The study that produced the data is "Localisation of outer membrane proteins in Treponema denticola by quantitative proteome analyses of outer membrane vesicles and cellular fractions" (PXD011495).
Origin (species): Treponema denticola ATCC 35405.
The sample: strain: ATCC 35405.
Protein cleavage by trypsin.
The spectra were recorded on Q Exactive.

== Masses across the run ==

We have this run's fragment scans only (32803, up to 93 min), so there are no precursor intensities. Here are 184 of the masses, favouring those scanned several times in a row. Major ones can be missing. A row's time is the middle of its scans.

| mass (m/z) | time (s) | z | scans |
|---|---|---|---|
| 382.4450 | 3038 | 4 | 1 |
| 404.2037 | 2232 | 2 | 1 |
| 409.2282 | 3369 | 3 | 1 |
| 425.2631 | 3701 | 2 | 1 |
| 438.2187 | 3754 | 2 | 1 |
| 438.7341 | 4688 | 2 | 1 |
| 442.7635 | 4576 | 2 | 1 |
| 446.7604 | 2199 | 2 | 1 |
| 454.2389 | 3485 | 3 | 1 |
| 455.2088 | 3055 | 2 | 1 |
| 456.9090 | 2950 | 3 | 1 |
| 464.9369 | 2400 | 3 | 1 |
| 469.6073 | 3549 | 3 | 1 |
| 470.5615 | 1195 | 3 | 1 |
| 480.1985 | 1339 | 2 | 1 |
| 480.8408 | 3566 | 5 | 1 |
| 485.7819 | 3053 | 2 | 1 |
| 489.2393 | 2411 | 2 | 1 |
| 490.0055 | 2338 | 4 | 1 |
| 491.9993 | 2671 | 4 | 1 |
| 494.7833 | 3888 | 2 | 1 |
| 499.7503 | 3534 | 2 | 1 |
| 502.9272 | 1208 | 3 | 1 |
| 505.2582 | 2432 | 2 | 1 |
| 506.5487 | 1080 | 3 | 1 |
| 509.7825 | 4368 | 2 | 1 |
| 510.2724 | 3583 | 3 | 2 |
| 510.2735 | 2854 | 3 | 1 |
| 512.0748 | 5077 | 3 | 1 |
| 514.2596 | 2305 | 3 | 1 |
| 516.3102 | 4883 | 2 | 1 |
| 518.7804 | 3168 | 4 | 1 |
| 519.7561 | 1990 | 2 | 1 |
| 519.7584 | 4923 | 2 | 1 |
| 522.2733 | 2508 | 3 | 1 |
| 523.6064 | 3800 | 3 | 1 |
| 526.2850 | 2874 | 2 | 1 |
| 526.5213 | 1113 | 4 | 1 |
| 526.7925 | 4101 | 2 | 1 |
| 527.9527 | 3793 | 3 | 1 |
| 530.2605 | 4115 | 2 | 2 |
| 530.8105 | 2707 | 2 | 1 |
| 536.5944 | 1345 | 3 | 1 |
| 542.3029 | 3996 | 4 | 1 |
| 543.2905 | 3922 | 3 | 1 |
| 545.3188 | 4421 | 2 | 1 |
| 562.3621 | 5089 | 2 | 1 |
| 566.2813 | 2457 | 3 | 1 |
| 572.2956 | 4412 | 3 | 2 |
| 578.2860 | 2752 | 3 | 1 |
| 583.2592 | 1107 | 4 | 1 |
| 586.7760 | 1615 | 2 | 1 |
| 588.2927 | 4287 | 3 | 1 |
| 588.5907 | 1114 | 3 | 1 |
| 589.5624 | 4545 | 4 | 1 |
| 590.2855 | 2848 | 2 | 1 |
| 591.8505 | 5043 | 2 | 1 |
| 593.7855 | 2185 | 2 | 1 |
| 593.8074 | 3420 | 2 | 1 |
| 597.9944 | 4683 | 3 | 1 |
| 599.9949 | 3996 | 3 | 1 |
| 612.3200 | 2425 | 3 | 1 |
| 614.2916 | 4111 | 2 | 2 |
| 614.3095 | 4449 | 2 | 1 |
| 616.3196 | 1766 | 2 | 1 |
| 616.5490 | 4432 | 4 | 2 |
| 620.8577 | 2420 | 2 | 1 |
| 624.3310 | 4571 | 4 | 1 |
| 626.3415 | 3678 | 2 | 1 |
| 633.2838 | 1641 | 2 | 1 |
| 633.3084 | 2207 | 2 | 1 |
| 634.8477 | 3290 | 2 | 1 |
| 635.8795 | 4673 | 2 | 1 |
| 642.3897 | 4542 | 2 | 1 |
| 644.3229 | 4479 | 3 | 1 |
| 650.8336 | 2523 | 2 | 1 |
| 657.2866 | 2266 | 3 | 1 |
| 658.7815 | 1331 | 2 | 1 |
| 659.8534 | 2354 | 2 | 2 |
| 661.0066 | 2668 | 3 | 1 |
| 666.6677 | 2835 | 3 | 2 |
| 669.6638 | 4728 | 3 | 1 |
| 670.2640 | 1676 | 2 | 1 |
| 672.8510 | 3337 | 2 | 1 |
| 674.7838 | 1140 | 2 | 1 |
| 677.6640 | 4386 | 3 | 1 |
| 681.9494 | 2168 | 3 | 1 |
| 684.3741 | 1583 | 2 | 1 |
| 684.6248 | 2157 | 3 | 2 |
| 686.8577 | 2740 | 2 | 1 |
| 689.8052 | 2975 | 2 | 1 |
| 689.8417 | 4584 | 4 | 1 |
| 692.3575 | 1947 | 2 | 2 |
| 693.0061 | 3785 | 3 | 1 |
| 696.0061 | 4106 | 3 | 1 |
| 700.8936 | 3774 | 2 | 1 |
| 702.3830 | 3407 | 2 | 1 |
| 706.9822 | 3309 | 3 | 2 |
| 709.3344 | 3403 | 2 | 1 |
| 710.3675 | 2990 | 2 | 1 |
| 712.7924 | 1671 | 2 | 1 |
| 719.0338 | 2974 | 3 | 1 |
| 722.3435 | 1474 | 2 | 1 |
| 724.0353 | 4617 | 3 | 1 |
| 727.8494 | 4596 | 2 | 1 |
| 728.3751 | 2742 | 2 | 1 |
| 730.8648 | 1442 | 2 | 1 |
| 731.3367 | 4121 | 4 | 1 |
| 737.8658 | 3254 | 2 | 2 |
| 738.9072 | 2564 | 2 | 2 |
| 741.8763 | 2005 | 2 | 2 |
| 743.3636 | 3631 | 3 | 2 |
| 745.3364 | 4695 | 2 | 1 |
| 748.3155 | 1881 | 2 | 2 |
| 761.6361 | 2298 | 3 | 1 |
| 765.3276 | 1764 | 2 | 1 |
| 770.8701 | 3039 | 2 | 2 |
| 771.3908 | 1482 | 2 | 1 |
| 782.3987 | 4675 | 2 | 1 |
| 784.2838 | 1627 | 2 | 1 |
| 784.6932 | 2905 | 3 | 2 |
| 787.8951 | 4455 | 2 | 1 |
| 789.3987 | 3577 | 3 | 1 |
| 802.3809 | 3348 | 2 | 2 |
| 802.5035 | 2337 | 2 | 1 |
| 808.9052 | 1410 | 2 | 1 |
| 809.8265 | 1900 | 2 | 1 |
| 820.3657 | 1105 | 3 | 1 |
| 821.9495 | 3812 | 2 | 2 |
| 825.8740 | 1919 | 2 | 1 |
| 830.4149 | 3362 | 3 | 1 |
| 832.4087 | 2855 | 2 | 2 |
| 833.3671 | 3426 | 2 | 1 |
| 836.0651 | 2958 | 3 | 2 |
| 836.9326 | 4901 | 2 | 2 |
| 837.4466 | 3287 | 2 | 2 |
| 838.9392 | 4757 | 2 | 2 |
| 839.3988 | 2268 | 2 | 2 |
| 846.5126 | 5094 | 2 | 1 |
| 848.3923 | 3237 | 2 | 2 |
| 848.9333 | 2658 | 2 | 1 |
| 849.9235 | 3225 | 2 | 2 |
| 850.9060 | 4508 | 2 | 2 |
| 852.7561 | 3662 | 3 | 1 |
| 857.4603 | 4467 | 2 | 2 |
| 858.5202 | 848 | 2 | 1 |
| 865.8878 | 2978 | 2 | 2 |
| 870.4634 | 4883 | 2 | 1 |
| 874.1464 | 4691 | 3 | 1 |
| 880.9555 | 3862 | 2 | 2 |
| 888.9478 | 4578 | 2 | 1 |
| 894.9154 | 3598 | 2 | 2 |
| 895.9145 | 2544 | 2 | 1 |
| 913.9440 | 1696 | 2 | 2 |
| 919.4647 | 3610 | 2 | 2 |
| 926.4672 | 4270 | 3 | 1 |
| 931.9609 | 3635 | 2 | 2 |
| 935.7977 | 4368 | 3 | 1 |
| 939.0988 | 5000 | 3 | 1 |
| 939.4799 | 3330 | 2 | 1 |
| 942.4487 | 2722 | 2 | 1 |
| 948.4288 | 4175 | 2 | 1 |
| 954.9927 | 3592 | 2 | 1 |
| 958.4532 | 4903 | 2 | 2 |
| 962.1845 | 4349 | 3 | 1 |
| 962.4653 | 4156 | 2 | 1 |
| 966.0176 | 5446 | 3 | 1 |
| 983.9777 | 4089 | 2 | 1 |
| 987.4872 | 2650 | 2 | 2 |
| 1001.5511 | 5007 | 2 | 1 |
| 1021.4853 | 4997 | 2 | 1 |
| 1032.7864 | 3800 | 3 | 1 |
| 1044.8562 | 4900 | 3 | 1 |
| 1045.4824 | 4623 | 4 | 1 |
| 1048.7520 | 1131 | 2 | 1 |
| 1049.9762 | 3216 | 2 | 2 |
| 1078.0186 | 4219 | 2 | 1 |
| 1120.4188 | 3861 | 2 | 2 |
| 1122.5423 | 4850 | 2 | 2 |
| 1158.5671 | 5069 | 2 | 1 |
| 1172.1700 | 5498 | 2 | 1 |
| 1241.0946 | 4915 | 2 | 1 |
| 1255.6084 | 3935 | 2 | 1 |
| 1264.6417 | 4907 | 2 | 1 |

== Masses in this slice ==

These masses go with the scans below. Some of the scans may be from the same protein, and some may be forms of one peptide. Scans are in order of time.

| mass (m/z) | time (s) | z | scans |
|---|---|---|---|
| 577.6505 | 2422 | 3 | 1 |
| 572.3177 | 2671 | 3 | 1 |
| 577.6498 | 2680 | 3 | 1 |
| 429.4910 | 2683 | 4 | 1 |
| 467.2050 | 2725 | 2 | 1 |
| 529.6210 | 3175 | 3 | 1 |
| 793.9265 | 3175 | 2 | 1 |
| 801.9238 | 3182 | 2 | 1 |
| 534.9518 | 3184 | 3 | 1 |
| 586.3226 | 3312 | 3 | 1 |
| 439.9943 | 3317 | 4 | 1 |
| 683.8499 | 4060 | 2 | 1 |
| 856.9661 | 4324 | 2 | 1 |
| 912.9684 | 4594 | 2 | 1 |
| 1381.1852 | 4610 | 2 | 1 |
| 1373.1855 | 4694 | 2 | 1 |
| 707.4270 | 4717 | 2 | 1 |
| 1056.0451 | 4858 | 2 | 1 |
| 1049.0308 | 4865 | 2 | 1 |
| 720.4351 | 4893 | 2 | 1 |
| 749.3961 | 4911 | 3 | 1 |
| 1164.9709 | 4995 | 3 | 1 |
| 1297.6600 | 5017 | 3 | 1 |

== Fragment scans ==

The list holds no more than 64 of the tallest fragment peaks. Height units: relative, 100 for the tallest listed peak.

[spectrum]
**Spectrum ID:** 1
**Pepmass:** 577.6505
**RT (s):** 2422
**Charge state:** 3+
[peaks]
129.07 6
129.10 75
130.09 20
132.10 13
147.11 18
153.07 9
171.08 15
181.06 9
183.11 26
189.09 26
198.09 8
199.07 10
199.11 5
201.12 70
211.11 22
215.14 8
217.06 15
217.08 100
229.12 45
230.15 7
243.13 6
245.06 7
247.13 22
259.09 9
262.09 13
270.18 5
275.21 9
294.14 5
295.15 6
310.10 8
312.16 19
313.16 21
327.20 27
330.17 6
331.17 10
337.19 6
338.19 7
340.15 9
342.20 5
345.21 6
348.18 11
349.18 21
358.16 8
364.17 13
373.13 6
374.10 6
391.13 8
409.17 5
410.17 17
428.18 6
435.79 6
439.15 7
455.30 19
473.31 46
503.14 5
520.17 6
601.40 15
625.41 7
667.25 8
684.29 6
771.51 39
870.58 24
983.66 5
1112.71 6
Marked peaks:
- 129.10: y1-H2O
- 130.09: y1-NH3
- 147.11: y1
- 198.09: b2-CH4SO
- 245.06: b2-NH3
- 262.09: b2
- 270.18: internal IVG
- 275.21: y2
- 327.20: internal KPT
- 340.15: internal EEV-H2O
- 342.20: internal VEI
- 358.16: internal EEV
- 373.13: internal NEE
- 374.10: b3-NH3
- 391.13: b3
- 435.79: y8(2+)
- 455.30: y4-H2O
- 473.31: y4
- 503.14: b4-NH3
- 520.17: b4
- 601.40: y5
- 684.29: b6-CH4SO
- 771.51: y7
- 870.58: y8
- 983.66: y9
- 1112.71: y10
Proposed peptide: M[+15.9949]NEEVEIVGIKPTKK (99%)

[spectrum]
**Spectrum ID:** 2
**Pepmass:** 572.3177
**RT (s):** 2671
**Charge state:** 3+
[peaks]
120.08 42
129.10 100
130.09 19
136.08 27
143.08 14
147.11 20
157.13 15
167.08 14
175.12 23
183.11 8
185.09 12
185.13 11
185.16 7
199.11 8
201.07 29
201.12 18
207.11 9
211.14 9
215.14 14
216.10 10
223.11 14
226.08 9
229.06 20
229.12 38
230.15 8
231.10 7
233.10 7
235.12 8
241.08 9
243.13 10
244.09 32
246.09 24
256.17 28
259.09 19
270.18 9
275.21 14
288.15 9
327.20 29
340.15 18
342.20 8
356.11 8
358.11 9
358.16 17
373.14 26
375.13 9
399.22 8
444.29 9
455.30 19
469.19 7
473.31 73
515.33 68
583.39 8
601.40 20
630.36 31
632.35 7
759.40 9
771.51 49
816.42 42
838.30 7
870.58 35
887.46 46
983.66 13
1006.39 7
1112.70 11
Compared with scan 1, this peptide measures about 16.00 Da lighter. Shared peaks include that scan's y1, y2, y4, y5, y7, y8, y9 and y10. Shifted by that mass: that scan's b2 to 246.09, b3 to 375.13.
Marked peaks:
- 129.10: y1-H2O
- 130.09: y1-NH3
- 147.11: y1
- 229.06: b2-NH3
- 246.09: b2
- 270.18: internal IVG
- 275.21: y2
- 327.20: internal KPT
- 340.15: internal EEV-H2O
- 342.20: internal VEI
- 358.11: b3-NH3
- 358.16: internal EEV
- 373.14: internal NEE
- 375.13: b3
- 399.22: internal EIVG
- 455.30: y4-H2O
- 473.31: y4
- 583.39: y5-H2O
- 601.40: y5
- 771.51: y7
- 870.58: y8
- 983.66: y9
- 1112.70: y10
Proposed peptide: MNEEVEIVGIKPTKK (99%)

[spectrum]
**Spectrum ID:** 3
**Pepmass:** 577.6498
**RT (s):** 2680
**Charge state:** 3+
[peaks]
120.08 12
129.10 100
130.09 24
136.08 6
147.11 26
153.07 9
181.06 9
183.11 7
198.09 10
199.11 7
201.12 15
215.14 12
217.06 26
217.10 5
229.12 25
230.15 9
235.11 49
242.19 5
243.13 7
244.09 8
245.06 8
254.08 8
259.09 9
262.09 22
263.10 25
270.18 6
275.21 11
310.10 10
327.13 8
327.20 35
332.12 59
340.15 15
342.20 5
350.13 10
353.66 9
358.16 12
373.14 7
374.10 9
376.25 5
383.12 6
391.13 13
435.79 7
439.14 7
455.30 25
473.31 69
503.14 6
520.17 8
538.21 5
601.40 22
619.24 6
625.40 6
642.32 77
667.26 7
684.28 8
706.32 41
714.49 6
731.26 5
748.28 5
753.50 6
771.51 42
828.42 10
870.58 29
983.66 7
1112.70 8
Same precursor as scan 1, but 4 min later. The peaks in common include that scan's y2, y4, y5, y7, y8, y8(2+), y9 and y10.
Marked peaks:
- 129.10: y1-H2O
- 130.09: y1-NH3
- 147.11: y1
- 198.09: b2-CH4SO
- 245.06: b2-NH3
- 262.09: b2
- 270.18: internal IVG
- 275.21: y2
- 327.13: b3-CH4SO
- 327.20: internal KPT
- 340.15: internal EEV-H2O
- 342.20: internal VEI
- 358.16: internal EEV
- 373.14: internal NEE
- 374.10: b3-NH3
- 376.25: y3
- 391.13: b3
- 435.79: y8(2+)
- 455.30: y4-H2O
- 473.31: y4
- 503.14: b4-NH3
- 520.17: b4
- 601.40: y5
- 619.24: b5
- 684.28: b6-CH4SO
- 714.49: y6
- 731.26: b6-NH3
- 748.28: b6
- 753.50: y7-H2O
- 771.51: y7
- 870.58: y8
- 983.66: y9
- 1112.70: y10
Proposed peptide: M[+15.9949]NEEVEIVGIKPTKK (99%)

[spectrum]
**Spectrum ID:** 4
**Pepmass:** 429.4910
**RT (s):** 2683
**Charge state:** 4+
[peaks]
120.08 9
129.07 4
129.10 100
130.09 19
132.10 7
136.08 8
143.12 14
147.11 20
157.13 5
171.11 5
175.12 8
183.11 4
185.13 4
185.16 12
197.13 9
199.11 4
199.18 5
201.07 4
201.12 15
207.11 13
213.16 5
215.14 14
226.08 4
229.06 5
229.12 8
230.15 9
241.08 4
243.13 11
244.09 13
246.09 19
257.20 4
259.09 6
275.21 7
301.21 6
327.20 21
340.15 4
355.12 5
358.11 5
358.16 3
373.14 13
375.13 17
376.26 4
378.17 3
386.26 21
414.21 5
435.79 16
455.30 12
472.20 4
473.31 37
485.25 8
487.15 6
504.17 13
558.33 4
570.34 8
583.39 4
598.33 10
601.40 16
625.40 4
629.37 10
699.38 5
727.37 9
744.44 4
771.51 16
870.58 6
The same neutral mass as scan 2, at another charge and at about the same time. Shared peaks include scan 2's b2, b3, y1, y2, y4, y5, y7 and y8.
Marked peaks:
- 129.10: y1-H2O
- 130.09: y1-NH3
- 147.11: y1
- 229.06: b2-NH3
- 246.09: b2
- 257.20: y2-H2O
- 275.21: y2
- 301.21: y5(2+)
- 327.20: internal KPT
- 340.15: internal EEV-H2O
- 355.12: internal NEE-H2O
- 358.11: b3-NH3
- 358.16: internal EEV
- 373.14: internal NEE
- 375.13: b3
- 376.26: y3
- 386.26: y7(2+)
- 435.79: y8(2+)
- 455.30: y4-H2O
- 472.20: internal NEEV
- 473.31: y4
- 487.15: b4-NH3
- 504.17: b4
- 583.39: y5-H2O
- 601.40: y5
- 771.51: y7
- 870.58: y8
Proposed peptide: MNEEVEIVGIKPTKK (99%)

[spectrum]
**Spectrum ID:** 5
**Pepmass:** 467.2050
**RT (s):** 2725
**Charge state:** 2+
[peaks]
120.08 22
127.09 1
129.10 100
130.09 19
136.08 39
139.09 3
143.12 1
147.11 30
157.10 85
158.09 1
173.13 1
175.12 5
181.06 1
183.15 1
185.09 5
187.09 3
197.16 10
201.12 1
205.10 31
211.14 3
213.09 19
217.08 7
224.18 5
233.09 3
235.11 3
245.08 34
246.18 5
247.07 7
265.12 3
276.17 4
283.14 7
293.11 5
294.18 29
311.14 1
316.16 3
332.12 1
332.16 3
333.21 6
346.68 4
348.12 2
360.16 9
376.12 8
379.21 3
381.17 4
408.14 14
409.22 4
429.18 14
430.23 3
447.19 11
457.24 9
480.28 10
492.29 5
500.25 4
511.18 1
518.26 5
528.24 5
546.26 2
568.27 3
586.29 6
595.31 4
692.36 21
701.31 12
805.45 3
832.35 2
Marked peaks:
- 120.08: F immonium
- 129.10: y1-H2O
- 130.09: y1-NH3
- 136.08: Y immonium
- 147.11: y1
- 205.10: a2
- 233.09: b2
- 276.17: y2-H2O
- 294.18: y2
- 348.12: b3
- 376.12: internal MDE
- 408.14: internal DEY
- 457.24: y3
- 568.27: y4-H2O
- 586.29: y4
- 701.31: y5
- 832.35: y6
Proposed peptide: TMDEYFK (99%)
Looks chimeric with: KLPDFSVK, charge 2, m/z 467.27; its peaks: y2 246.18, y3 333.21, y4 480.28, y5 595.31, y6 692.36, y7 805.45

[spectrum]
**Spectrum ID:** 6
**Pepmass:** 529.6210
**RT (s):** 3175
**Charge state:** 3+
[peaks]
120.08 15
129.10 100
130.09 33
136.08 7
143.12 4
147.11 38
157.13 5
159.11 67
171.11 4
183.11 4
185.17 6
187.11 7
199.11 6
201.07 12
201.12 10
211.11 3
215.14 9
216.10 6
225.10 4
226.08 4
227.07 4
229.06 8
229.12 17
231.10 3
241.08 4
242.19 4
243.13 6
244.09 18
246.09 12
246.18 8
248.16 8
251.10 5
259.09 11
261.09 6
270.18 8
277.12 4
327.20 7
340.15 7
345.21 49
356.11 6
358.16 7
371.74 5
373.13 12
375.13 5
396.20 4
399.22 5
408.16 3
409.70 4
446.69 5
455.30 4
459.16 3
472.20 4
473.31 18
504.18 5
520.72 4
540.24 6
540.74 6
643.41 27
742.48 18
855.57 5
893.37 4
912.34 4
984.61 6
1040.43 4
Relative to scan 2, this peptide measures about 128.09 Da lighter. Recurring here: that scan's b2, b3 and y1. Shifted by that mass: that scan's y4 to 345.21 (y3 here), y5 to 473.31 (y4 here), y7 to 643.41 (y6 here), y8 to 742.48 (y7 here), y9 to 855.57 (y8 here).
Marked peaks:
- 129.10: y1-H2O
- 130.09: y1-NH3
- 147.11: y1
- 229.06: b2-NH3
- 246.09: b2
- 248.16: y2
- 270.18: internal IVG
- 327.20: y3-H2O
- 340.15: internal EEV-H2O
- 345.21: y3
- 358.16: internal EEV
- 371.74: y7(2+)
- 373.13: internal NEE
- 375.13: b3
- 399.22: internal EIVG
- 455.30: y4-H2O
- 472.20: internal NEEV
- 473.31: y4
- 504.18: b4
- 643.41: y6
- 742.48: y7
- 855.57: y8
- 984.61: y9
Proposed peptide: MNEEVEIVGIKPTK (99%)

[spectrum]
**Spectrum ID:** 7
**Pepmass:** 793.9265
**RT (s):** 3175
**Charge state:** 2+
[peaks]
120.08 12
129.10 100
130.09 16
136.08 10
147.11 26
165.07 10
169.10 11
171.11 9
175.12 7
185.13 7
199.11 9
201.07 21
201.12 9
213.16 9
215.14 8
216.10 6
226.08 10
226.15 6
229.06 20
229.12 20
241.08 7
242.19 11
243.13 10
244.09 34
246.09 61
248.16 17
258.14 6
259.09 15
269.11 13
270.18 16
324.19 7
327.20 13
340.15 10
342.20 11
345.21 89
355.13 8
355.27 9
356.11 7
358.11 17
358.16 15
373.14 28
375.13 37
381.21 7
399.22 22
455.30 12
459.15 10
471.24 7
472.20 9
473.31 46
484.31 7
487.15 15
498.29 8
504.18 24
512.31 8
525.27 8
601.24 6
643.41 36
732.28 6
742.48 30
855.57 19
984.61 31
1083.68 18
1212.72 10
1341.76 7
Same neutral mass as scan 6, at another charge and at about the same time. Recurring here: that scan's y1, y2, y3, y4, y6, y7, y8 and y9.
Marked peaks:
- 129.10: y1-H2O
- 130.09: y1-NH3
- 147.11: y1
- 171.11: internal GI
- 199.11: internal PT
- 201.12: internal EV-CO
- 213.16: internal IV
- 215.14: internal EI-CO
- 216.10: internal NE-CO
- 226.08: internal NE-H2O
- 226.15: internal KP
- 229.06: b2-NH3
- 229.12: internal EV
- 241.08: internal EE-H2O
- 242.19: internal IK
- 243.13: internal EI
- 244.09: internal NE
- 246.09: b2
- 248.16: y2
- 259.09: internal EE
- 270.18: internal IVG
- 324.19: internal VEI-H2O
- 327.20: y3-H2O
- 340.15: internal EEV-H2O
- 342.20: internal VEI
- 345.21: y3
- 355.13: internal NEE-H2O
- 358.11: b3-NH3
- 358.16: internal EEV
- 373.14: internal NEE
- 375.13: b3
- 399.22: internal EIVG
- 455.30: y4-H2O
- 471.24: internal EVEI
- 472.20: internal NEEV
- 473.31: y4
- 487.15: b4-NH3
- 504.18: b4
- 643.41: y6
- 732.28: b6
- 742.48: y7
- 855.57: y8
- 984.61: y9
- 1083.68: y10
- 1212.72: y11
- 1341.76: y12
Proposed peptide: MNEEVEIVGIKPTK (99%)

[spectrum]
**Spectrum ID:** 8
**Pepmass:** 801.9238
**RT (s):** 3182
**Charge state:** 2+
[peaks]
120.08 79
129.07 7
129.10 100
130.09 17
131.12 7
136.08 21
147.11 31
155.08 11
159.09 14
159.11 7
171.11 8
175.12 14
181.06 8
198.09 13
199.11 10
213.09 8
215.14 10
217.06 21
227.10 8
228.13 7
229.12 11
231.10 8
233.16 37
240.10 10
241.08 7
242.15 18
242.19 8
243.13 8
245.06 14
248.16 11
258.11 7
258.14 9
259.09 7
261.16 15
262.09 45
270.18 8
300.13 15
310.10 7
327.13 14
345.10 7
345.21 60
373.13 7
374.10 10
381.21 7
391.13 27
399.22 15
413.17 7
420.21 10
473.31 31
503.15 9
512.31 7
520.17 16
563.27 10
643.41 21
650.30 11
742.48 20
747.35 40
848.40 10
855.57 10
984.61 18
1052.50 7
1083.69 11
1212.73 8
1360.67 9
Compared with scan 6, this peptide measures about 15.99 Da heavier. Shared peaks include that scan's y1, y2, y3, y4, y6, y7, y8 and y9. Shifted by that mass: that scan's b2 to 262.09, b3 to 391.13, b4 to 520.17.
Marked peaks:
- 129.10: y1-H2O
- 130.09: y1-NH3
- 147.11: y1
- 198.09: b2-CH4SO
- 245.06: b2-NH3
- 248.16: y2
- 262.09: b2
- 270.18: internal IVG
- 327.13: b3-CH4SO
- 345.21: y3
- 374.10: b3-NH3
- 391.13: b3
- 399.22: internal EIVG
- 473.31: y4
- 503.15: b4-NH3
- 520.17: b4
- 643.41: y6
- 742.48: y7
- 855.57: y8
- 984.61: y9
- 1083.69: y10
- 1212.73: y11
Proposed peptide: M[+15.9949]NEEVEIVGIKPTK (99%)

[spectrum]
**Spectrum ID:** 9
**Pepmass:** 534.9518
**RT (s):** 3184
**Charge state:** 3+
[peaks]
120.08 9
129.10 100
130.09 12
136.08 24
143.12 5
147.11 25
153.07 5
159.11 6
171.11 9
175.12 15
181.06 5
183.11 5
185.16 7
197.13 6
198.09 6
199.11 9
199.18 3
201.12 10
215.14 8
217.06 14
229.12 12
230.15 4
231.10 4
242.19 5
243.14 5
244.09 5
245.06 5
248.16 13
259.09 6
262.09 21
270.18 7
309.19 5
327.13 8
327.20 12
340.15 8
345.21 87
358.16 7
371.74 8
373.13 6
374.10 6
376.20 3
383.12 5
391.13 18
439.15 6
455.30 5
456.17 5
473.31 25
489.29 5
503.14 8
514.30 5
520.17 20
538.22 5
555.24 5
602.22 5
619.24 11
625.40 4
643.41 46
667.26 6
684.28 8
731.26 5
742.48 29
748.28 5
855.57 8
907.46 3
The same neutral mass as scan 8, at another charge and at about the same time. Shared peaks include scan 8's b4, y1, y2, y3, y4, y6, y7 and y8.
Marked peaks:
- 129.10: y1-H2O
- 130.09: y1-NH3
- 143.12: internal GI-CO
- 147.11: y1
- 171.11: internal GI
- 198.09: b2-CH4SO
- 199.11: internal PT
- 201.12: internal EV-CO
- 215.14: internal EI-CO
- 229.12: internal EV
- 230.15: y2-H2O
- 231.10: internal EE-CO
- 242.19: internal IK
- 243.14: internal EI
- 244.09: internal NE
- 245.06: b2-NH3
- 248.16: y2
- 259.09: internal EE
- 262.09: b2
- 270.18: internal IVG
- 327.13: b3-CH4SO
- 327.20: y3-H2O
- 340.15: internal EEV-H2O
- 345.21: y3
- 358.16: internal EEV
- 371.74: y7(2+)
- 373.13: internal NEE
- 374.10: b3-NH3
- 391.13: b3
- 455.30: y4-H2O
- 456.17: b4-CH4SO
- 473.31: y4
- 503.14: b4-NH3
- 520.17: b4
- 555.24: b5-CH4SO
- 602.22: b5-NH3
- 619.24: b5
- 625.40: y6-H2O
- 643.41: y6
- 684.28: b6-CH4SO
- 731.26: b6-NH3
- 742.48: y7
- 748.28: b6
- 855.57: y8
Proposed peptide: M[+15.9949]NEEVEIVGIKPTK (99%)

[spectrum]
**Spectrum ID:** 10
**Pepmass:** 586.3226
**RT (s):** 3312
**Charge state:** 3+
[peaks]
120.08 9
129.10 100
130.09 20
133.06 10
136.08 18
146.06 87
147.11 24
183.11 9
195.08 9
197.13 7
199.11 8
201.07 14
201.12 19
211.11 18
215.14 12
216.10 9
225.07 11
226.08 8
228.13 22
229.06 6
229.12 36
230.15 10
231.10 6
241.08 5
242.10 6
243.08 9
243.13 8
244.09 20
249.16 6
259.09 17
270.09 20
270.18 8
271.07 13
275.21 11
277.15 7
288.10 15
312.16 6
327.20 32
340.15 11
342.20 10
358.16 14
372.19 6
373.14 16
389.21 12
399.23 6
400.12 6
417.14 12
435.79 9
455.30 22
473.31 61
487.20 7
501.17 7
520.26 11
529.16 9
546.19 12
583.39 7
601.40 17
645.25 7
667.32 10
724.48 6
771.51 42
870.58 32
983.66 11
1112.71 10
Compared with scan 4, the neutral mass is about 42.01 Da heavier. The peaks in common include scan 4's y1, y2, y4, y5, y7, y8 and y8(2+). Shifted by that mass: that scan's b2 to 288.10, b3 to 417.14, b4 to 546.19.
Marked peaks:
- 129.10: y1-H2O
- 130.09: y1-NH3
- 146.06: a1
- 147.11: y1
- 199.11: internal PT
- 201.12: internal EV-CO
- 211.11: internal EV-H2O
- 215.14: internal EI-CO
- 216.10: internal NE-CO
- 226.08: internal NE-H2O
- 229.12: internal EV
- 230.15: internal TK
- 231.10: internal EE-CO
- 241.08: internal EE-H2O
- 243.13: internal EI
- 244.09: internal NE
- 259.09: internal EE
- 270.09: b2-H2O
- 270.18: internal IVG
- 271.07: b2-NH3
- 275.21: y2
- 288.10: b2
- 327.20: internal KPT
- 340.15: internal EEV-H2O
- 342.20: internal VEI
- 358.16: internal EEV
- 373.14: internal NEE
- 399.23: internal EIVG
- 400.12: b3-NH3
- 417.14: b3
- 435.79: y8(2+)
- 455.30: y4-H2O
- 473.31: y4
- 487.20: internal EEVE
- 529.16: b4-NH3
- 546.19: b4
- 583.39: y5-H2O
- 601.40: y5
- 645.25: b5
- 771.51: y7
- 870.58: y8
- 983.66: y9
- 1112.71: y10
Proposed peptide: [+42.0106]-MNEEVEIVGIKPTKK (80%)

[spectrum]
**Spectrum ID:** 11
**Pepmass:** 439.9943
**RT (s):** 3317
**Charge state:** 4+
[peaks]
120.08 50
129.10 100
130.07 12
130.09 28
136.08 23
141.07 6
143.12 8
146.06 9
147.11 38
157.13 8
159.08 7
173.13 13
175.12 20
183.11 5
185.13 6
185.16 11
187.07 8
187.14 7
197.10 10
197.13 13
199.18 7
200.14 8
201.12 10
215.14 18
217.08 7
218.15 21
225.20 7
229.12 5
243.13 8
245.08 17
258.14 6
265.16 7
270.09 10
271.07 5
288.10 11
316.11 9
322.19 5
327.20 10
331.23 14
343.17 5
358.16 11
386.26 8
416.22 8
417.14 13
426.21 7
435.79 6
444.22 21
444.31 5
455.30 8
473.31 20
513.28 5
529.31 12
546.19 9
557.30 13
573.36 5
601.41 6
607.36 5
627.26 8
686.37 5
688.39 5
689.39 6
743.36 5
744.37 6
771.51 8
Compared with scan 4, the neutral mass is about 42.01 Da heavier. Shared peaks include that scan's y1, y4, y7, y7(2+) and y8(2+). Moved by the same mass: scan 4's b2 to 288.10, b3 to 417.14, b4 to 546.19.
Marked peaks:
- 129.10: y1-H2O
- 130.09: y1-NH3
- 146.06: a1
- 147.11: y1
- 270.09: b2-H2O
- 271.07: b2-NH3
- 288.10: b2
- 327.20: internal KPT
- 358.16: internal EEV
- 386.26: y7(2+)
- 417.14: b3
- 435.79: y8(2+)
- 455.30: y4-H2O
- 473.31: y4
- 546.19: b4
- 771.51: y7
Proposed peptide: [+42.0106]-MNEEVEIVGIKPTKK (90%)

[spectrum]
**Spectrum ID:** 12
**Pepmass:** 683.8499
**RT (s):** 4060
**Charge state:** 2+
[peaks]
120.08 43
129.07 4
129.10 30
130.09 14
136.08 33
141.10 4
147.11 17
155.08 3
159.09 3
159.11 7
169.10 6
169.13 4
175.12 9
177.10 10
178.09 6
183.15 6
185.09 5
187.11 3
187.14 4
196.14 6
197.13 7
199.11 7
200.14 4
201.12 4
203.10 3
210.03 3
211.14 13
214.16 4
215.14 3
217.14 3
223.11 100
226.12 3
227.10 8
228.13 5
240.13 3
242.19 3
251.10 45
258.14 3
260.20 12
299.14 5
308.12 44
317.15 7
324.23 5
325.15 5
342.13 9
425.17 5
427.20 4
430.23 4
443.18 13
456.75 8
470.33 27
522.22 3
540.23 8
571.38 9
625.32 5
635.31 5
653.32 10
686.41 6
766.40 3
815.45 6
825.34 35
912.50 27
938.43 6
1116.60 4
Marked peaks:
- 120.08: F immonium
- 129.10: y1-H2O
- 130.09: y1-NH3
- 136.08: Y immonium
- 147.11: y1
- 183.15: internal PI-CO
- 199.11: internal TP
- 211.14: internal PI
- 223.11: a2
- 227.10: internal PE
- 242.19: y2-H2O
- 251.10: b2
- 260.20: y2
- 308.12: b3
- 324.23: internal PII
- 342.13: internal PED
- 443.18: internal PEDT
- 456.75: y8(2+)
- 470.33: y4
- 540.23: internal PEDTP
- 571.38: y5
- 653.32: internal PEDTPI
- 686.41: y6
- 815.45: y7
- 912.50: y8
- 1116.60: y10
Proposed peptide: SYGFPEDTPIIK (99%)

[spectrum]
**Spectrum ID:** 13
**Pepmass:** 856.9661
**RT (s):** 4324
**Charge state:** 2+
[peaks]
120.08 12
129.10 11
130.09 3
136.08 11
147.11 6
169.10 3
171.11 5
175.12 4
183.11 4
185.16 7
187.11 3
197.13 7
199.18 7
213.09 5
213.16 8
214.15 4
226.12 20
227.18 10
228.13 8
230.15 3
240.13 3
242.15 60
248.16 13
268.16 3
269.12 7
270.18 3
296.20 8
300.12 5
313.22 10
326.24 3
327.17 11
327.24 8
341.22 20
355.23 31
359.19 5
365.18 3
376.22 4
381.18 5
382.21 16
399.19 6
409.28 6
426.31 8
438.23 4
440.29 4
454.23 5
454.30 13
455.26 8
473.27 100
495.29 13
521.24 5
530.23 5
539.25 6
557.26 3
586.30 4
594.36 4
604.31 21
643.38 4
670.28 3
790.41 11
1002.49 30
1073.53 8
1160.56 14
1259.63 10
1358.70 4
Marked peaks:
- 129.10: y1-H2O
- 130.09: y1-NH3
- 147.11: y1
- 169.10: internal AP
- 185.16: internal LV-CO
- 187.11: internal VS
- 199.18: internal IL-CO
- 213.09: internal PD
- 213.16: internal LV
- 214.15: a3
- 226.12: internal PQ
- 227.18: internal IL
- 230.15: y2-H2O
- 242.15: b3
- 248.16: y2
- 326.24: internal ILV
- 327.17: internal PQT
- 327.24: a4
- 355.23: b4
- 359.19: y3-NH3
- 376.22: y3
- 399.19: internal PDSV
- 426.31: a5
- 454.30: b5
- 455.26: y4-H2O
- 473.27: y4
- 530.23: internal PDSVM
- 586.30: y5-H2O
- 604.31: y5
- 790.41: y7
- 1002.49: y9
- 1073.53: y10
- 1160.56: y11
- 1259.63: y12
- 1358.70: y13
Proposed peptide: GAILVVSAPDSVMPQTK (99%)

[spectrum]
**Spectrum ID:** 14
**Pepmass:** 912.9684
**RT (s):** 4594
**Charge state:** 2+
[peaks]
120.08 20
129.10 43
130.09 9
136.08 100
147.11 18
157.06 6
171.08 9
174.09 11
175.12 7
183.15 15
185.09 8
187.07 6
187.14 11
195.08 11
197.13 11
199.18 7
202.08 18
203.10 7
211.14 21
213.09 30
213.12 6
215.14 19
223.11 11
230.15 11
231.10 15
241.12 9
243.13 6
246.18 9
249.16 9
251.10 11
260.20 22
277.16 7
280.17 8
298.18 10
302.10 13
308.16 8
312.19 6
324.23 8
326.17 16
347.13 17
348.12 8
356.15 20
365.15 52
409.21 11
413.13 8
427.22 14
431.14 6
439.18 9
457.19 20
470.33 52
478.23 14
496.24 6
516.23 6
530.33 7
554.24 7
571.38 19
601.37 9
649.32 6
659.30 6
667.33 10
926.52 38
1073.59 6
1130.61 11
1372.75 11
Against scan 12, this peptide measures about 458.24 Da heavier. Recurring here: scan 12's y1, y2, y4 and y5.
Marked peaks:
- 120.08: F immonium
- 129.10: y1-H2O
- 130.09: y1-NH3
- 136.08: Y immonium
- 147.11: y1
- 203.10: a2
- 213.09: b2-H2O
- 231.10: b2
- 260.20: y2
- 312.19: internal TPI
- 324.23: internal PII
- 326.17: b3-H2O
- 356.15: internal PE[+14.0157]D
- 427.22: b4-H2O
- 457.19: internal PE[+14.0157]DT
- 470.33: y4
- 554.24: internal PE[+14.0157]DTP
- 571.38: y5
- 667.33: internal PE[+14.0157]DTPI
- 926.52: y8
- 1073.59: y9
- 1130.61: y10
Proposed peptide: ETLTSYGFPE[+14.0157]DTPIIK (75%); alternatively ETLTSYGFPED[+14.0157]TPIIK (10%)
Positional isomers that this scan does not fully resolve.

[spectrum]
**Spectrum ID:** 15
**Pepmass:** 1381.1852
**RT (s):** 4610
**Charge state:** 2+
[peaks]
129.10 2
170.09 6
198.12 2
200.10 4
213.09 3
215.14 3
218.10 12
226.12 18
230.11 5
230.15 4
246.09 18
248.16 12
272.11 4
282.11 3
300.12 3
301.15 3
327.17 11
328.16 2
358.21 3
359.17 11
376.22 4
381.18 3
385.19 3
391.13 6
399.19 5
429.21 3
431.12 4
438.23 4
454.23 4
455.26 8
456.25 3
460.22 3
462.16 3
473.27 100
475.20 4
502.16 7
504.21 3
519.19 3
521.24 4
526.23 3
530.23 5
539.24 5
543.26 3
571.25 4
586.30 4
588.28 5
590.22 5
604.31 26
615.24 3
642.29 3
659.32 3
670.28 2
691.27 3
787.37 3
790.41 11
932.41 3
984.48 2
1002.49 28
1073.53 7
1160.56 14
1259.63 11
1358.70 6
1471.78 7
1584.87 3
Compared with scan 13, this peptide measures about 1048.44 Da heavier. The peaks in common include scan 13's y4, y5, y7, y9, y10, y11, y12 and y13.
Marked peaks:
- 129.10: y1-H2O
- 198.12: internal PQ-CO
- 200.10: internal AQ
- 213.09: internal PD
- 215.14: internal IT
- 218.10: a2
- 226.12: internal PQ
- 230.11: internal QT
- 230.15: y2-H2O
- 246.09: b2
- 248.16: y2
- 301.15: internal TGAA
- 327.17: internal PQT
- 358.21: y3-H2O
- 359.17: b3
- 376.22: y3
- 391.13: internal QM[+15.9949]D
- 399.19: internal PDSV
- 455.26: y4-H2O
- 456.25: y4-NH3
- 460.22: b4
- 462.16: internal AQM[+15.9949]D
- 473.27: y4
- 530.23: internal PDSVM
- 571.25: b6-NH3
- 586.30: y5-H2O
- 588.28: b6
- 604.31: y5
- 642.29: b7-NH3
- 659.32: b7
- 787.37: b8
- 790.41: y7
- 984.48: y9-H2O
- 1002.49: y9
- 1073.53: y10
- 1160.56: y11
- 1259.63: y12
- 1358.70: y13
- 1471.78: y14
- 1584.87: y15
Proposed peptide: NMITGAAQM[+15.9949]DGAILVVSAPDSVMPQTK (99%)

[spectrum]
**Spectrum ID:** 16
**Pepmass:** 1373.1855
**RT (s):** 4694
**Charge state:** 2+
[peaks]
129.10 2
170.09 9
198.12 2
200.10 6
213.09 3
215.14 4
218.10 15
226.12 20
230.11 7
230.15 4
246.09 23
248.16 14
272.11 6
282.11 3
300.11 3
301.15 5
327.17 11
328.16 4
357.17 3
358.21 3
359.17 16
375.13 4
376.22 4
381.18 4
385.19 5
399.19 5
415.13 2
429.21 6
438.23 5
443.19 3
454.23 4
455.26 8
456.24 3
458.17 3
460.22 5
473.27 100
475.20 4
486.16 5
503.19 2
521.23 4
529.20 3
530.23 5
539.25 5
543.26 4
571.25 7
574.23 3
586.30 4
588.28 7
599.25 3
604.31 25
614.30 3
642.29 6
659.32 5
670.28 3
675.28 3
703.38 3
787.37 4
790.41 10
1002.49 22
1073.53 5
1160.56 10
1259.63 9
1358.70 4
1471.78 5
Against scan 15, the neutral mass is about 16.00 Da lighter. Recurring here: scan 15's y5, y7, y9, y10, y11, y12, y13 and y14.
Marked peaks:
- 129.10: y1-H2O
- 198.12: internal PQ-CO
- 200.10: internal AQ
- 213.09: internal PD
- 215.14: internal IT
- 218.10: a2
- 226.12: internal PQ
- 230.11: internal QT
- 230.15: y2-H2O
- 246.09: b2
- 248.16: y2
- 301.15: internal TGAA
- 327.17: internal PQT
- 328.16: internal GAAQ
- 358.21: y3-H2O
- 359.17: b3
- 375.13: internal QMD
- 376.22: y3
- 399.19: internal PDSV
- 443.19: b4-NH3
- 455.26: y4-H2O
- 456.24: y4-NH3
- 460.22: b4
- 473.27: y4
- 530.23: internal PDSVM
- 571.25: b6-NH3
- 586.30: y5-H2O
- 588.28: b6
- 604.31: y5
- 642.29: b7-NH3
- 659.32: b7
- 703.38: y6
- 787.37: b8
- 790.41: y7
- 1002.49: y9
- 1073.53: y10
- 1160.56: y11
- 1259.63: y12
- 1358.70: y13
- 1471.78: y14
Proposed peptide: NMITGAAQMDGAILVVSAPDSVMPQTK (99%)

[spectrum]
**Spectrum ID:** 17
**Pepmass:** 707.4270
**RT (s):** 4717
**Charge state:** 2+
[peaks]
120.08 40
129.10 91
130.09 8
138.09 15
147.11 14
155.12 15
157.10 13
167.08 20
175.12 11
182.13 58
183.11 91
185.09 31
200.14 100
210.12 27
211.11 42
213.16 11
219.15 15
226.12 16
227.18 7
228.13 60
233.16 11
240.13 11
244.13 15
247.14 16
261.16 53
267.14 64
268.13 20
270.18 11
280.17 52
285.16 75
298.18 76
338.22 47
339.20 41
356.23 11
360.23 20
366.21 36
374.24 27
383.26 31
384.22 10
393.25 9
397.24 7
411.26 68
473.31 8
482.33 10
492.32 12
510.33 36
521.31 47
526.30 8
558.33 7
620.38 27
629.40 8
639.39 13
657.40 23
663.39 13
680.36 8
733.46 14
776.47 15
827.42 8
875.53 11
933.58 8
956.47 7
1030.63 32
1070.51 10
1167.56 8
Marked peaks:
- 120.08: F immonium
- 129.10: y1-H2O
- 130.09: y1-NH3
- 147.11: y1
- 157.10: internal VG
- 167.08: internal PS-H2O
- 185.09: internal PS
- 200.14: a2
- 210.12: b2-H2O
- 211.11: b2-NH3
- 213.16: internal IV
- 219.15: internal VF-CO
- 227.18: internal II
- 228.13: b2
- 244.13: y2-NH3
- 247.14: internal VF
- 261.16: y2
- 267.14: b3-H2O
- 268.13: b3-NH3
- 280.17: internal PSI-H2O
- 285.16: b3
- 298.18: internal PSI
- 356.23: y3-H2O
- 360.23: internal IVF
- 366.21: b4-H2O
- 374.24: y3
- 384.22: b4
- 397.24: internal VPSI
- 411.26: internal PSII
- 473.31: internal IIVF
- 510.33: internal PSIIV
- 521.31: y4
- 620.38: y5
- 657.40: internal PSIIVF
- 663.39: b7-H2O
- 733.46: y6
- 776.47: b8-H2O
- 875.53: b9-H2O
- 933.58: y8
- 1030.63: y9
Proposed peptide: QVGVPSIIVFLNK (99%)

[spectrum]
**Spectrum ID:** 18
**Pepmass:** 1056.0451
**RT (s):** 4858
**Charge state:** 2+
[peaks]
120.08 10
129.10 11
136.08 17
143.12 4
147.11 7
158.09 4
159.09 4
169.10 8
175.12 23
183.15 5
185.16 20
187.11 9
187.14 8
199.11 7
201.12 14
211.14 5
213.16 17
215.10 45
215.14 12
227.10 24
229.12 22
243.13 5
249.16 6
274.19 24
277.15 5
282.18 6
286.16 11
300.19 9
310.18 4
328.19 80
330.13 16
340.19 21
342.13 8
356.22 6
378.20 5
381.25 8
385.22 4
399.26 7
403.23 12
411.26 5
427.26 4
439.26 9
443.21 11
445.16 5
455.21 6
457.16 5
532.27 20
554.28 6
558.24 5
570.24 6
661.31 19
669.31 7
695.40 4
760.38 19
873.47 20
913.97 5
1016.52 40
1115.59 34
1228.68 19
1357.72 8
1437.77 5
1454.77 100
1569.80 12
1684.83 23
Marked peaks:
- 158.09: y1-NH3
- 175.12: y1
- 185.16: internal LV-CO
- 187.11: a2
- 199.11: internal PE-CO
- 201.12: internal DL-CO
- 213.16: internal LV
- 215.10: b2
- 215.14: internal EL-CO
- 227.10: internal PE
- 229.12: internal DL
- 243.13: internal EL
- 274.19: y2
- 300.19: a3
- 310.18: b3-H2O
- 328.19: b3
- 330.13: internal VDD
- 340.19: internal PEL
- 342.13: internal DPE
- 356.22: internal LVE[+14.0157]
- 385.22: y3-H2O
- 399.26: a4
- 403.23: y3
- 427.26: b4
- 439.26: internal PELV
- 443.21: internal DLVD
- 455.21: internal DPEL
- 457.16: internal DDPE
- 532.27: y4
- 661.31: y5
- 695.40: internal PELVE[+14.0157]L
- 760.38: y6
- 873.47: y7
- 1016.52: y8
- 1115.59: y9
- 1228.68: y10
- 1357.72: y11
- 1454.77: y12
- 1569.80: y13
- 1684.83: y14
Proposed peptide: VDLVDDPELVE[+14.0157]LVEEEVR (90%)

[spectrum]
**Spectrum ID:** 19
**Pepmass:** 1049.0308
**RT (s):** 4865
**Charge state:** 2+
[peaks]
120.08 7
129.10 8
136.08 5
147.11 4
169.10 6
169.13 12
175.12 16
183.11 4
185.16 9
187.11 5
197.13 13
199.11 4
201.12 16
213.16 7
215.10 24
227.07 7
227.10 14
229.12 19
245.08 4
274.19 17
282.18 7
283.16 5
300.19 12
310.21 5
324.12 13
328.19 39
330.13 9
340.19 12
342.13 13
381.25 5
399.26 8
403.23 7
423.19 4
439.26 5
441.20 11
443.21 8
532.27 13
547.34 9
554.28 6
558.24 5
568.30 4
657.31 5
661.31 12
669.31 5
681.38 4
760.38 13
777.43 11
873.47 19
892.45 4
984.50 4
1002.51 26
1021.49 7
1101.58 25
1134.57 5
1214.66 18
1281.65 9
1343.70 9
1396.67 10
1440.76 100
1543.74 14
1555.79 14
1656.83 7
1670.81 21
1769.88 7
Relative to scan 18, the neutral mass is about 14.03 Da lighter. Shared peaks include that scan's b3, y1, y2, y3, y4, y5, y6 and y7. Shifted by that mass: that scan's y8 to 1002.51, y9 to 1101.58, y10 to 1214.66, y11 to 1343.70, y12 to 1440.76.
Marked peaks:
- 175.12: y1
- 185.16: internal LV-CO
- 187.11: a2
- 199.11: internal PE-CO
- 201.12: internal DL-CO
- 213.16: internal LV
- 215.10: b2
- 227.10: internal PE
- 229.12: internal DL
- 274.19: y2
- 300.19: a3
- 324.12: internal DPE-H2O
- 328.19: b3
- 330.13: internal VDD
- 340.19: internal PEL
- 342.13: internal DPE
- 403.23: y3
- 439.26: internal PELV
- 443.21: internal DLVD
- 532.27: y4
- 568.30: internal PELVE
- 657.31: b6
- 661.31: y5
- 681.38: internal PELVEL
- 760.38: y6
- 873.47: y7
- 984.50: y8-H2O
- 1002.51: y8
- 1101.58: y9
- 1214.66: y10
- 1343.70: y11
- 1440.76: y12
- 1555.79: y13
- 1670.81: y14
- 1769.88: y15
Proposed peptide: VDLVDDPELVELVEEEVR (99%)

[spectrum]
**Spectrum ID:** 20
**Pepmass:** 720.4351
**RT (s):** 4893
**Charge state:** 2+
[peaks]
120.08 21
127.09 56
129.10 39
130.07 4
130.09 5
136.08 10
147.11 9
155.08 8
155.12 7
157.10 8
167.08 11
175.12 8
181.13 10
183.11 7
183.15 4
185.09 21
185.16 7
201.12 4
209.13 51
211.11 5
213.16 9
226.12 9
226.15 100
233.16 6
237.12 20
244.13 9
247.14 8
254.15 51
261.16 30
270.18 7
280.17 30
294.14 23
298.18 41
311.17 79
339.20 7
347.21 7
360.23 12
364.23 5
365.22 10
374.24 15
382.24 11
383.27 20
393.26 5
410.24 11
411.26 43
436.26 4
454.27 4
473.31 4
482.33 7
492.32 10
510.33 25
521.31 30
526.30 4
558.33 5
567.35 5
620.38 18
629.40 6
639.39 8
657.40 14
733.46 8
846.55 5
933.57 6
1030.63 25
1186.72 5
Relative to scan 17, the neutral mass is about 26.02 Da heavier. Recurring here: scan 17's y1, y2, y3, y4, y5, y6, y8 and y9. Moved by the same mass: that scan's b2 to 254.15, b3 to 311.17, b4 to 410.24.
Marked peaks:
- 120.08: F immonium
- 127.09: a1
- 129.10: y1-H2O
- 130.09: y1-NH3
- 147.11: y1
- 155.08: b1
- 157.10: internal VG
- 167.08: internal PS-H2O
- 183.11: internal SI-H2O
- 185.09: internal PS
- 185.16: internal IV-CO
- 201.12: internal SI
- 213.16: internal IV
- 226.15: a2
- 237.12: b2-NH3
- 244.13: y2-NH3
- 247.14: internal VF
- 254.15: b2
- 261.16: y2
- 280.17: internal PSI-H2O
- 294.14: b3-NH3
- 298.18: internal PSI
- 311.17: b3
- 360.23: internal IVF
- 374.24: y3
- 382.24: a4
- 410.24: b4
- 411.26: internal PSII
- 473.31: internal IIVF
- 510.33: internal PSIIV
- 521.31: y4
- 620.38: y5
- 657.40: internal PSIIVF
- 733.46: y6
- 846.55: y7
- 933.57: y8
- 1030.63: y9
- 1186.72: y11
Proposed peptide: [+26.0157]-QVGVPSIIVFLNK (90%)

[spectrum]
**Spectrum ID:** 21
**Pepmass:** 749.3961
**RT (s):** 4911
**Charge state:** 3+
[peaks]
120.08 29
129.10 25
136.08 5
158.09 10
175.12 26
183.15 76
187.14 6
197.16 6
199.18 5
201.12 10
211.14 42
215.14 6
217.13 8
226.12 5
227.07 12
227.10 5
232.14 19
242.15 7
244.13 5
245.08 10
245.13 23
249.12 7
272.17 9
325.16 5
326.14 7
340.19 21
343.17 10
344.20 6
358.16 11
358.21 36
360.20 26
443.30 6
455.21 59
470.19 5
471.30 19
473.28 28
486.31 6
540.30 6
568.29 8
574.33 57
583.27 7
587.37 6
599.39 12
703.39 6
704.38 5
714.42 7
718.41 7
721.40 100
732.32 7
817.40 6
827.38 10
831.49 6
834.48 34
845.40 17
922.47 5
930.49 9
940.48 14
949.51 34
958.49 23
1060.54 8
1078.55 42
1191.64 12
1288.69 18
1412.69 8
Marked peaks:
- 120.08: F immonium
- 158.09: y1-NH3
- 175.12: y1
- 183.15: internal LP-CO
- 187.14: internal TI-CO
- 211.14: internal LP
- 215.14: internal TI
- 217.13: internal PF-CO
- 227.07: b2-H2O
- 232.14: y2
- 242.15: internal IQ
- 244.13: internal DK
- 245.08: b2
- 245.13: internal PF
- 249.12: internal FT
- 340.19: internal PIE
- 343.17: y3-NH3
- 358.16: internal IED
- 358.21: internal PFL
- 360.20: y3
- 455.21: internal PIED
- 470.19: b4-H2O
- 471.30: internal PFLL
- 473.28: y4
- 486.31: internal KPFL
- 568.29: internal PIEDI
- 574.33: y5
- 703.39: y6-H2O
- 721.40: y6
- 732.32: b6
- 817.40: a7
- 827.38: b7-H2O
- 834.48: y7
- 845.40: b7
- 930.49: a8
- 940.48: b8-H2O
- 949.51: y8
- 958.49: b8
- 1060.54: y9-H2O
- 1078.55: y9
- 1191.64: y10
- 1288.69: y11
- 1412.69: b12
Proposed peptide: [+42.0106]-DSDKPFLLPIEDIFTIQGR (85%)

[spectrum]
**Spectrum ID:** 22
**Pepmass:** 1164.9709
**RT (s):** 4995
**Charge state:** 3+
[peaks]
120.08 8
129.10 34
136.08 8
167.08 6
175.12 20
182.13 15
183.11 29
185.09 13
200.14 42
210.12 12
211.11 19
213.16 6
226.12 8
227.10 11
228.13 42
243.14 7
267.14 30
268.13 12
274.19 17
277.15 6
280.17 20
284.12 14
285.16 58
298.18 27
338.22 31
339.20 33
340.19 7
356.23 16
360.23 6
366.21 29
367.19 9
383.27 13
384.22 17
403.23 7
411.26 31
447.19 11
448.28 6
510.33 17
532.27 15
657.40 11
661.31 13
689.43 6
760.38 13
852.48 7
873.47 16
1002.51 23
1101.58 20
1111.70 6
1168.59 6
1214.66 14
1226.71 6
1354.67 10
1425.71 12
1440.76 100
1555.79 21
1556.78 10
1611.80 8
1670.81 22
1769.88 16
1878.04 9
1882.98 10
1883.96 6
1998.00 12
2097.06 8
Marked peaks:
- 120.08: F immonium
- 167.08: internal PS-H2O
- 175.12: y1
- 185.09: internal PS
- 200.14: a2
- 210.12: b2-H2O
- 211.11: b2-NH3
- 213.16: internal IV
- 227.10: internal PE
- 228.13: b2
- 243.14: internal NK
- 267.14: b3-H2O
- 268.13: b3-NH3
- 274.19: y2
- 280.17: internal PSI-H2O
- 285.16: b3
- 298.18: internal PSI
- 340.19: internal PEL
- 356.23: a4
- 360.23: internal IVF
- 366.21: b4-H2O
- 367.19: b4-NH3
- 384.22: b4
- 403.23: y3
- 411.26: internal PSII
- 510.33: internal PSIIV
- 532.27: y4
- 657.40: internal PSIIVF
- 661.31: y5
- 760.38: y6
- 873.47: y7
- 1002.51: y8
- 1101.58: y9
- 1214.66: y10
- 1440.76: y12
- 1555.79: y13
- 1670.81: y14
- 1769.88: y15
- 1998.00: y17
- 2097.06: y18
Proposed peptide: QVGVPSIIVFLNKVDLVDDPELVELVEEEVR at M+1 (98%)

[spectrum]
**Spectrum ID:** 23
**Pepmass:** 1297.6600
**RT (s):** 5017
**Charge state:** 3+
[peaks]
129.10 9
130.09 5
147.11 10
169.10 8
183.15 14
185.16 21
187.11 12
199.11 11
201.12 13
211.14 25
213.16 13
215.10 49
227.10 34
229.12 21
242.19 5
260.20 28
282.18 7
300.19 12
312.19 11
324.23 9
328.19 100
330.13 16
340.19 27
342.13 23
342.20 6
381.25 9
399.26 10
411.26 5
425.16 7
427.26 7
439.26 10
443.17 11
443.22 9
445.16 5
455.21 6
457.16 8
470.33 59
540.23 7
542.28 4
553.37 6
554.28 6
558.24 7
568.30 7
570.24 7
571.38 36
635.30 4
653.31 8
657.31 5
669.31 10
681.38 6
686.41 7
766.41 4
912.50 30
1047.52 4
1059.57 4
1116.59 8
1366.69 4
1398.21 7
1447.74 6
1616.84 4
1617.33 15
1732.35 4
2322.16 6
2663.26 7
Marked peaks:
- 129.10: y1-H2O
- 130.09: y1-NH3
- 147.11: y1
- 183.15: internal PI-CO
- 185.16: internal LV-CO
- 187.11: a2
- 199.11: internal TP
- 201.12: internal DL-CO
- 211.14: internal PI
- 213.16: internal LV
- 215.10: b2
- 227.10: internal PE
- 229.12: internal DL
- 242.19: y2-H2O
- 260.20: y2
- 300.19: a3
- 312.19: internal TPI
- 324.23: internal PII
- 328.19: b3
- 330.13: internal VDD
- 340.19: internal PEL
- 342.13: internal DPE
- 342.20: internal ELV
- 439.26: internal PELV
- 443.17: internal PEDT
- 455.21: internal DPEL
- 457.16: internal DDPE
- 470.33: y4
- 540.23: internal PEDTP
- 542.28: b5
- 553.37: y5-H2O
- 568.30: internal PELVE
- 571.38: y5
- 657.31: b6
- 681.38: internal PELVEL
- 686.41: y6
- 912.50: y8
- 1059.57: y9
- 1116.59: y10
- 1366.69: y12
- 1616.84: y28(2+)
- 1617.33: y28(2+)+i
Proposed peptide: VDLVDDPELVELVEEEVRETLTSYGFPEDTPIIK at M+2 (90%)

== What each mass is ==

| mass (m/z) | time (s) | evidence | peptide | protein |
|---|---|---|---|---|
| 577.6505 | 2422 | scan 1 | M[+15.9949]NEEVEIVGIKPTKK | tuf |
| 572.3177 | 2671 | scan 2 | MNEEVEIVGIKPTKK | tuf |
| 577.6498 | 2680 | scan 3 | M[+15.9949]NEEVEIVGIKPTKK | tuf |
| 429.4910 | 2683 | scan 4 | MNEEVEIVGIKPTKK | tuf |
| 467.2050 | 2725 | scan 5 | TMDEYFK | tuf |
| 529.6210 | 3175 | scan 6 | MNEEVEIVGIKPTK | tuf |
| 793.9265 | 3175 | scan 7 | MNEEVEIVGIKPTK | tuf |
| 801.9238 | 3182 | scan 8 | M[+15.9949]NEEVEIVGIKPTK | tuf |
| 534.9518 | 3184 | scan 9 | M[+15.9949]NEEVEIVGIKPTK | tuf |
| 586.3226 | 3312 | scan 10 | [+42.0106]-MNEEVEIVGIKPTKK (uncertain) | tuf, if the peptide is right |
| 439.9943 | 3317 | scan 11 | [+42.0106]-MNEEVEIVGIKPTKK | tuf |
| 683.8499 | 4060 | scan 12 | SYGFPEDTPIIK | tuf |
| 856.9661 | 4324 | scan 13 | GAILVVSAPDSVMPQTK | tuf |
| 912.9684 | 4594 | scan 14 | ETLTSYGFPE[+14.0157]DTPIIK (site uncertain) | tuf |
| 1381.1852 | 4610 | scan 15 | NMITGAAQM[+15.9949]DGAILVVSAPDSVMPQTK | tuf |
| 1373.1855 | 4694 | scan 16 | NMITGAAQMDGAILVVSAPDSVMPQTK | tuf |
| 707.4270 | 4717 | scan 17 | QVGVPSIIVFLNK | tuf |
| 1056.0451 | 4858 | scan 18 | VDLVDDPELVE[+14.0157]LVEEEVR | tuf |
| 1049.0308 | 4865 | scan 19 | VDLVDDPELVELVEEEVR | tuf |
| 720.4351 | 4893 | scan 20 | [+26.0157]-QVGVPSIIVFLNK | tuf |
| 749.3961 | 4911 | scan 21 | [+42.0106]-DSDKPFLLPIEDIFTIQGR | tuf |
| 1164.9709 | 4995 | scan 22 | QVGVPSIIVFLNKVDLVDDPELVELVEEEVR at M+1 | tuf |
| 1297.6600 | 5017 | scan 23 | VDLVDDPELVELVEEEVRETLTSYGFPEDTPIIK at M+2 | tuf |

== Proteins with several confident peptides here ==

- Scans 1, 2, 3, 4, 5, 6, 7, 8, 9, 11, 12, 13, 14, 15, 16, 17, 18, 19, 20, 21, 22 and 23: 12 peptides of Elongation factor Tu (tuf, Q73PN3). These scans cover residues 91-117, 125-171, 196-202, 207-225 and 240-254 of its 395 residues. Scan 10 may belong here too.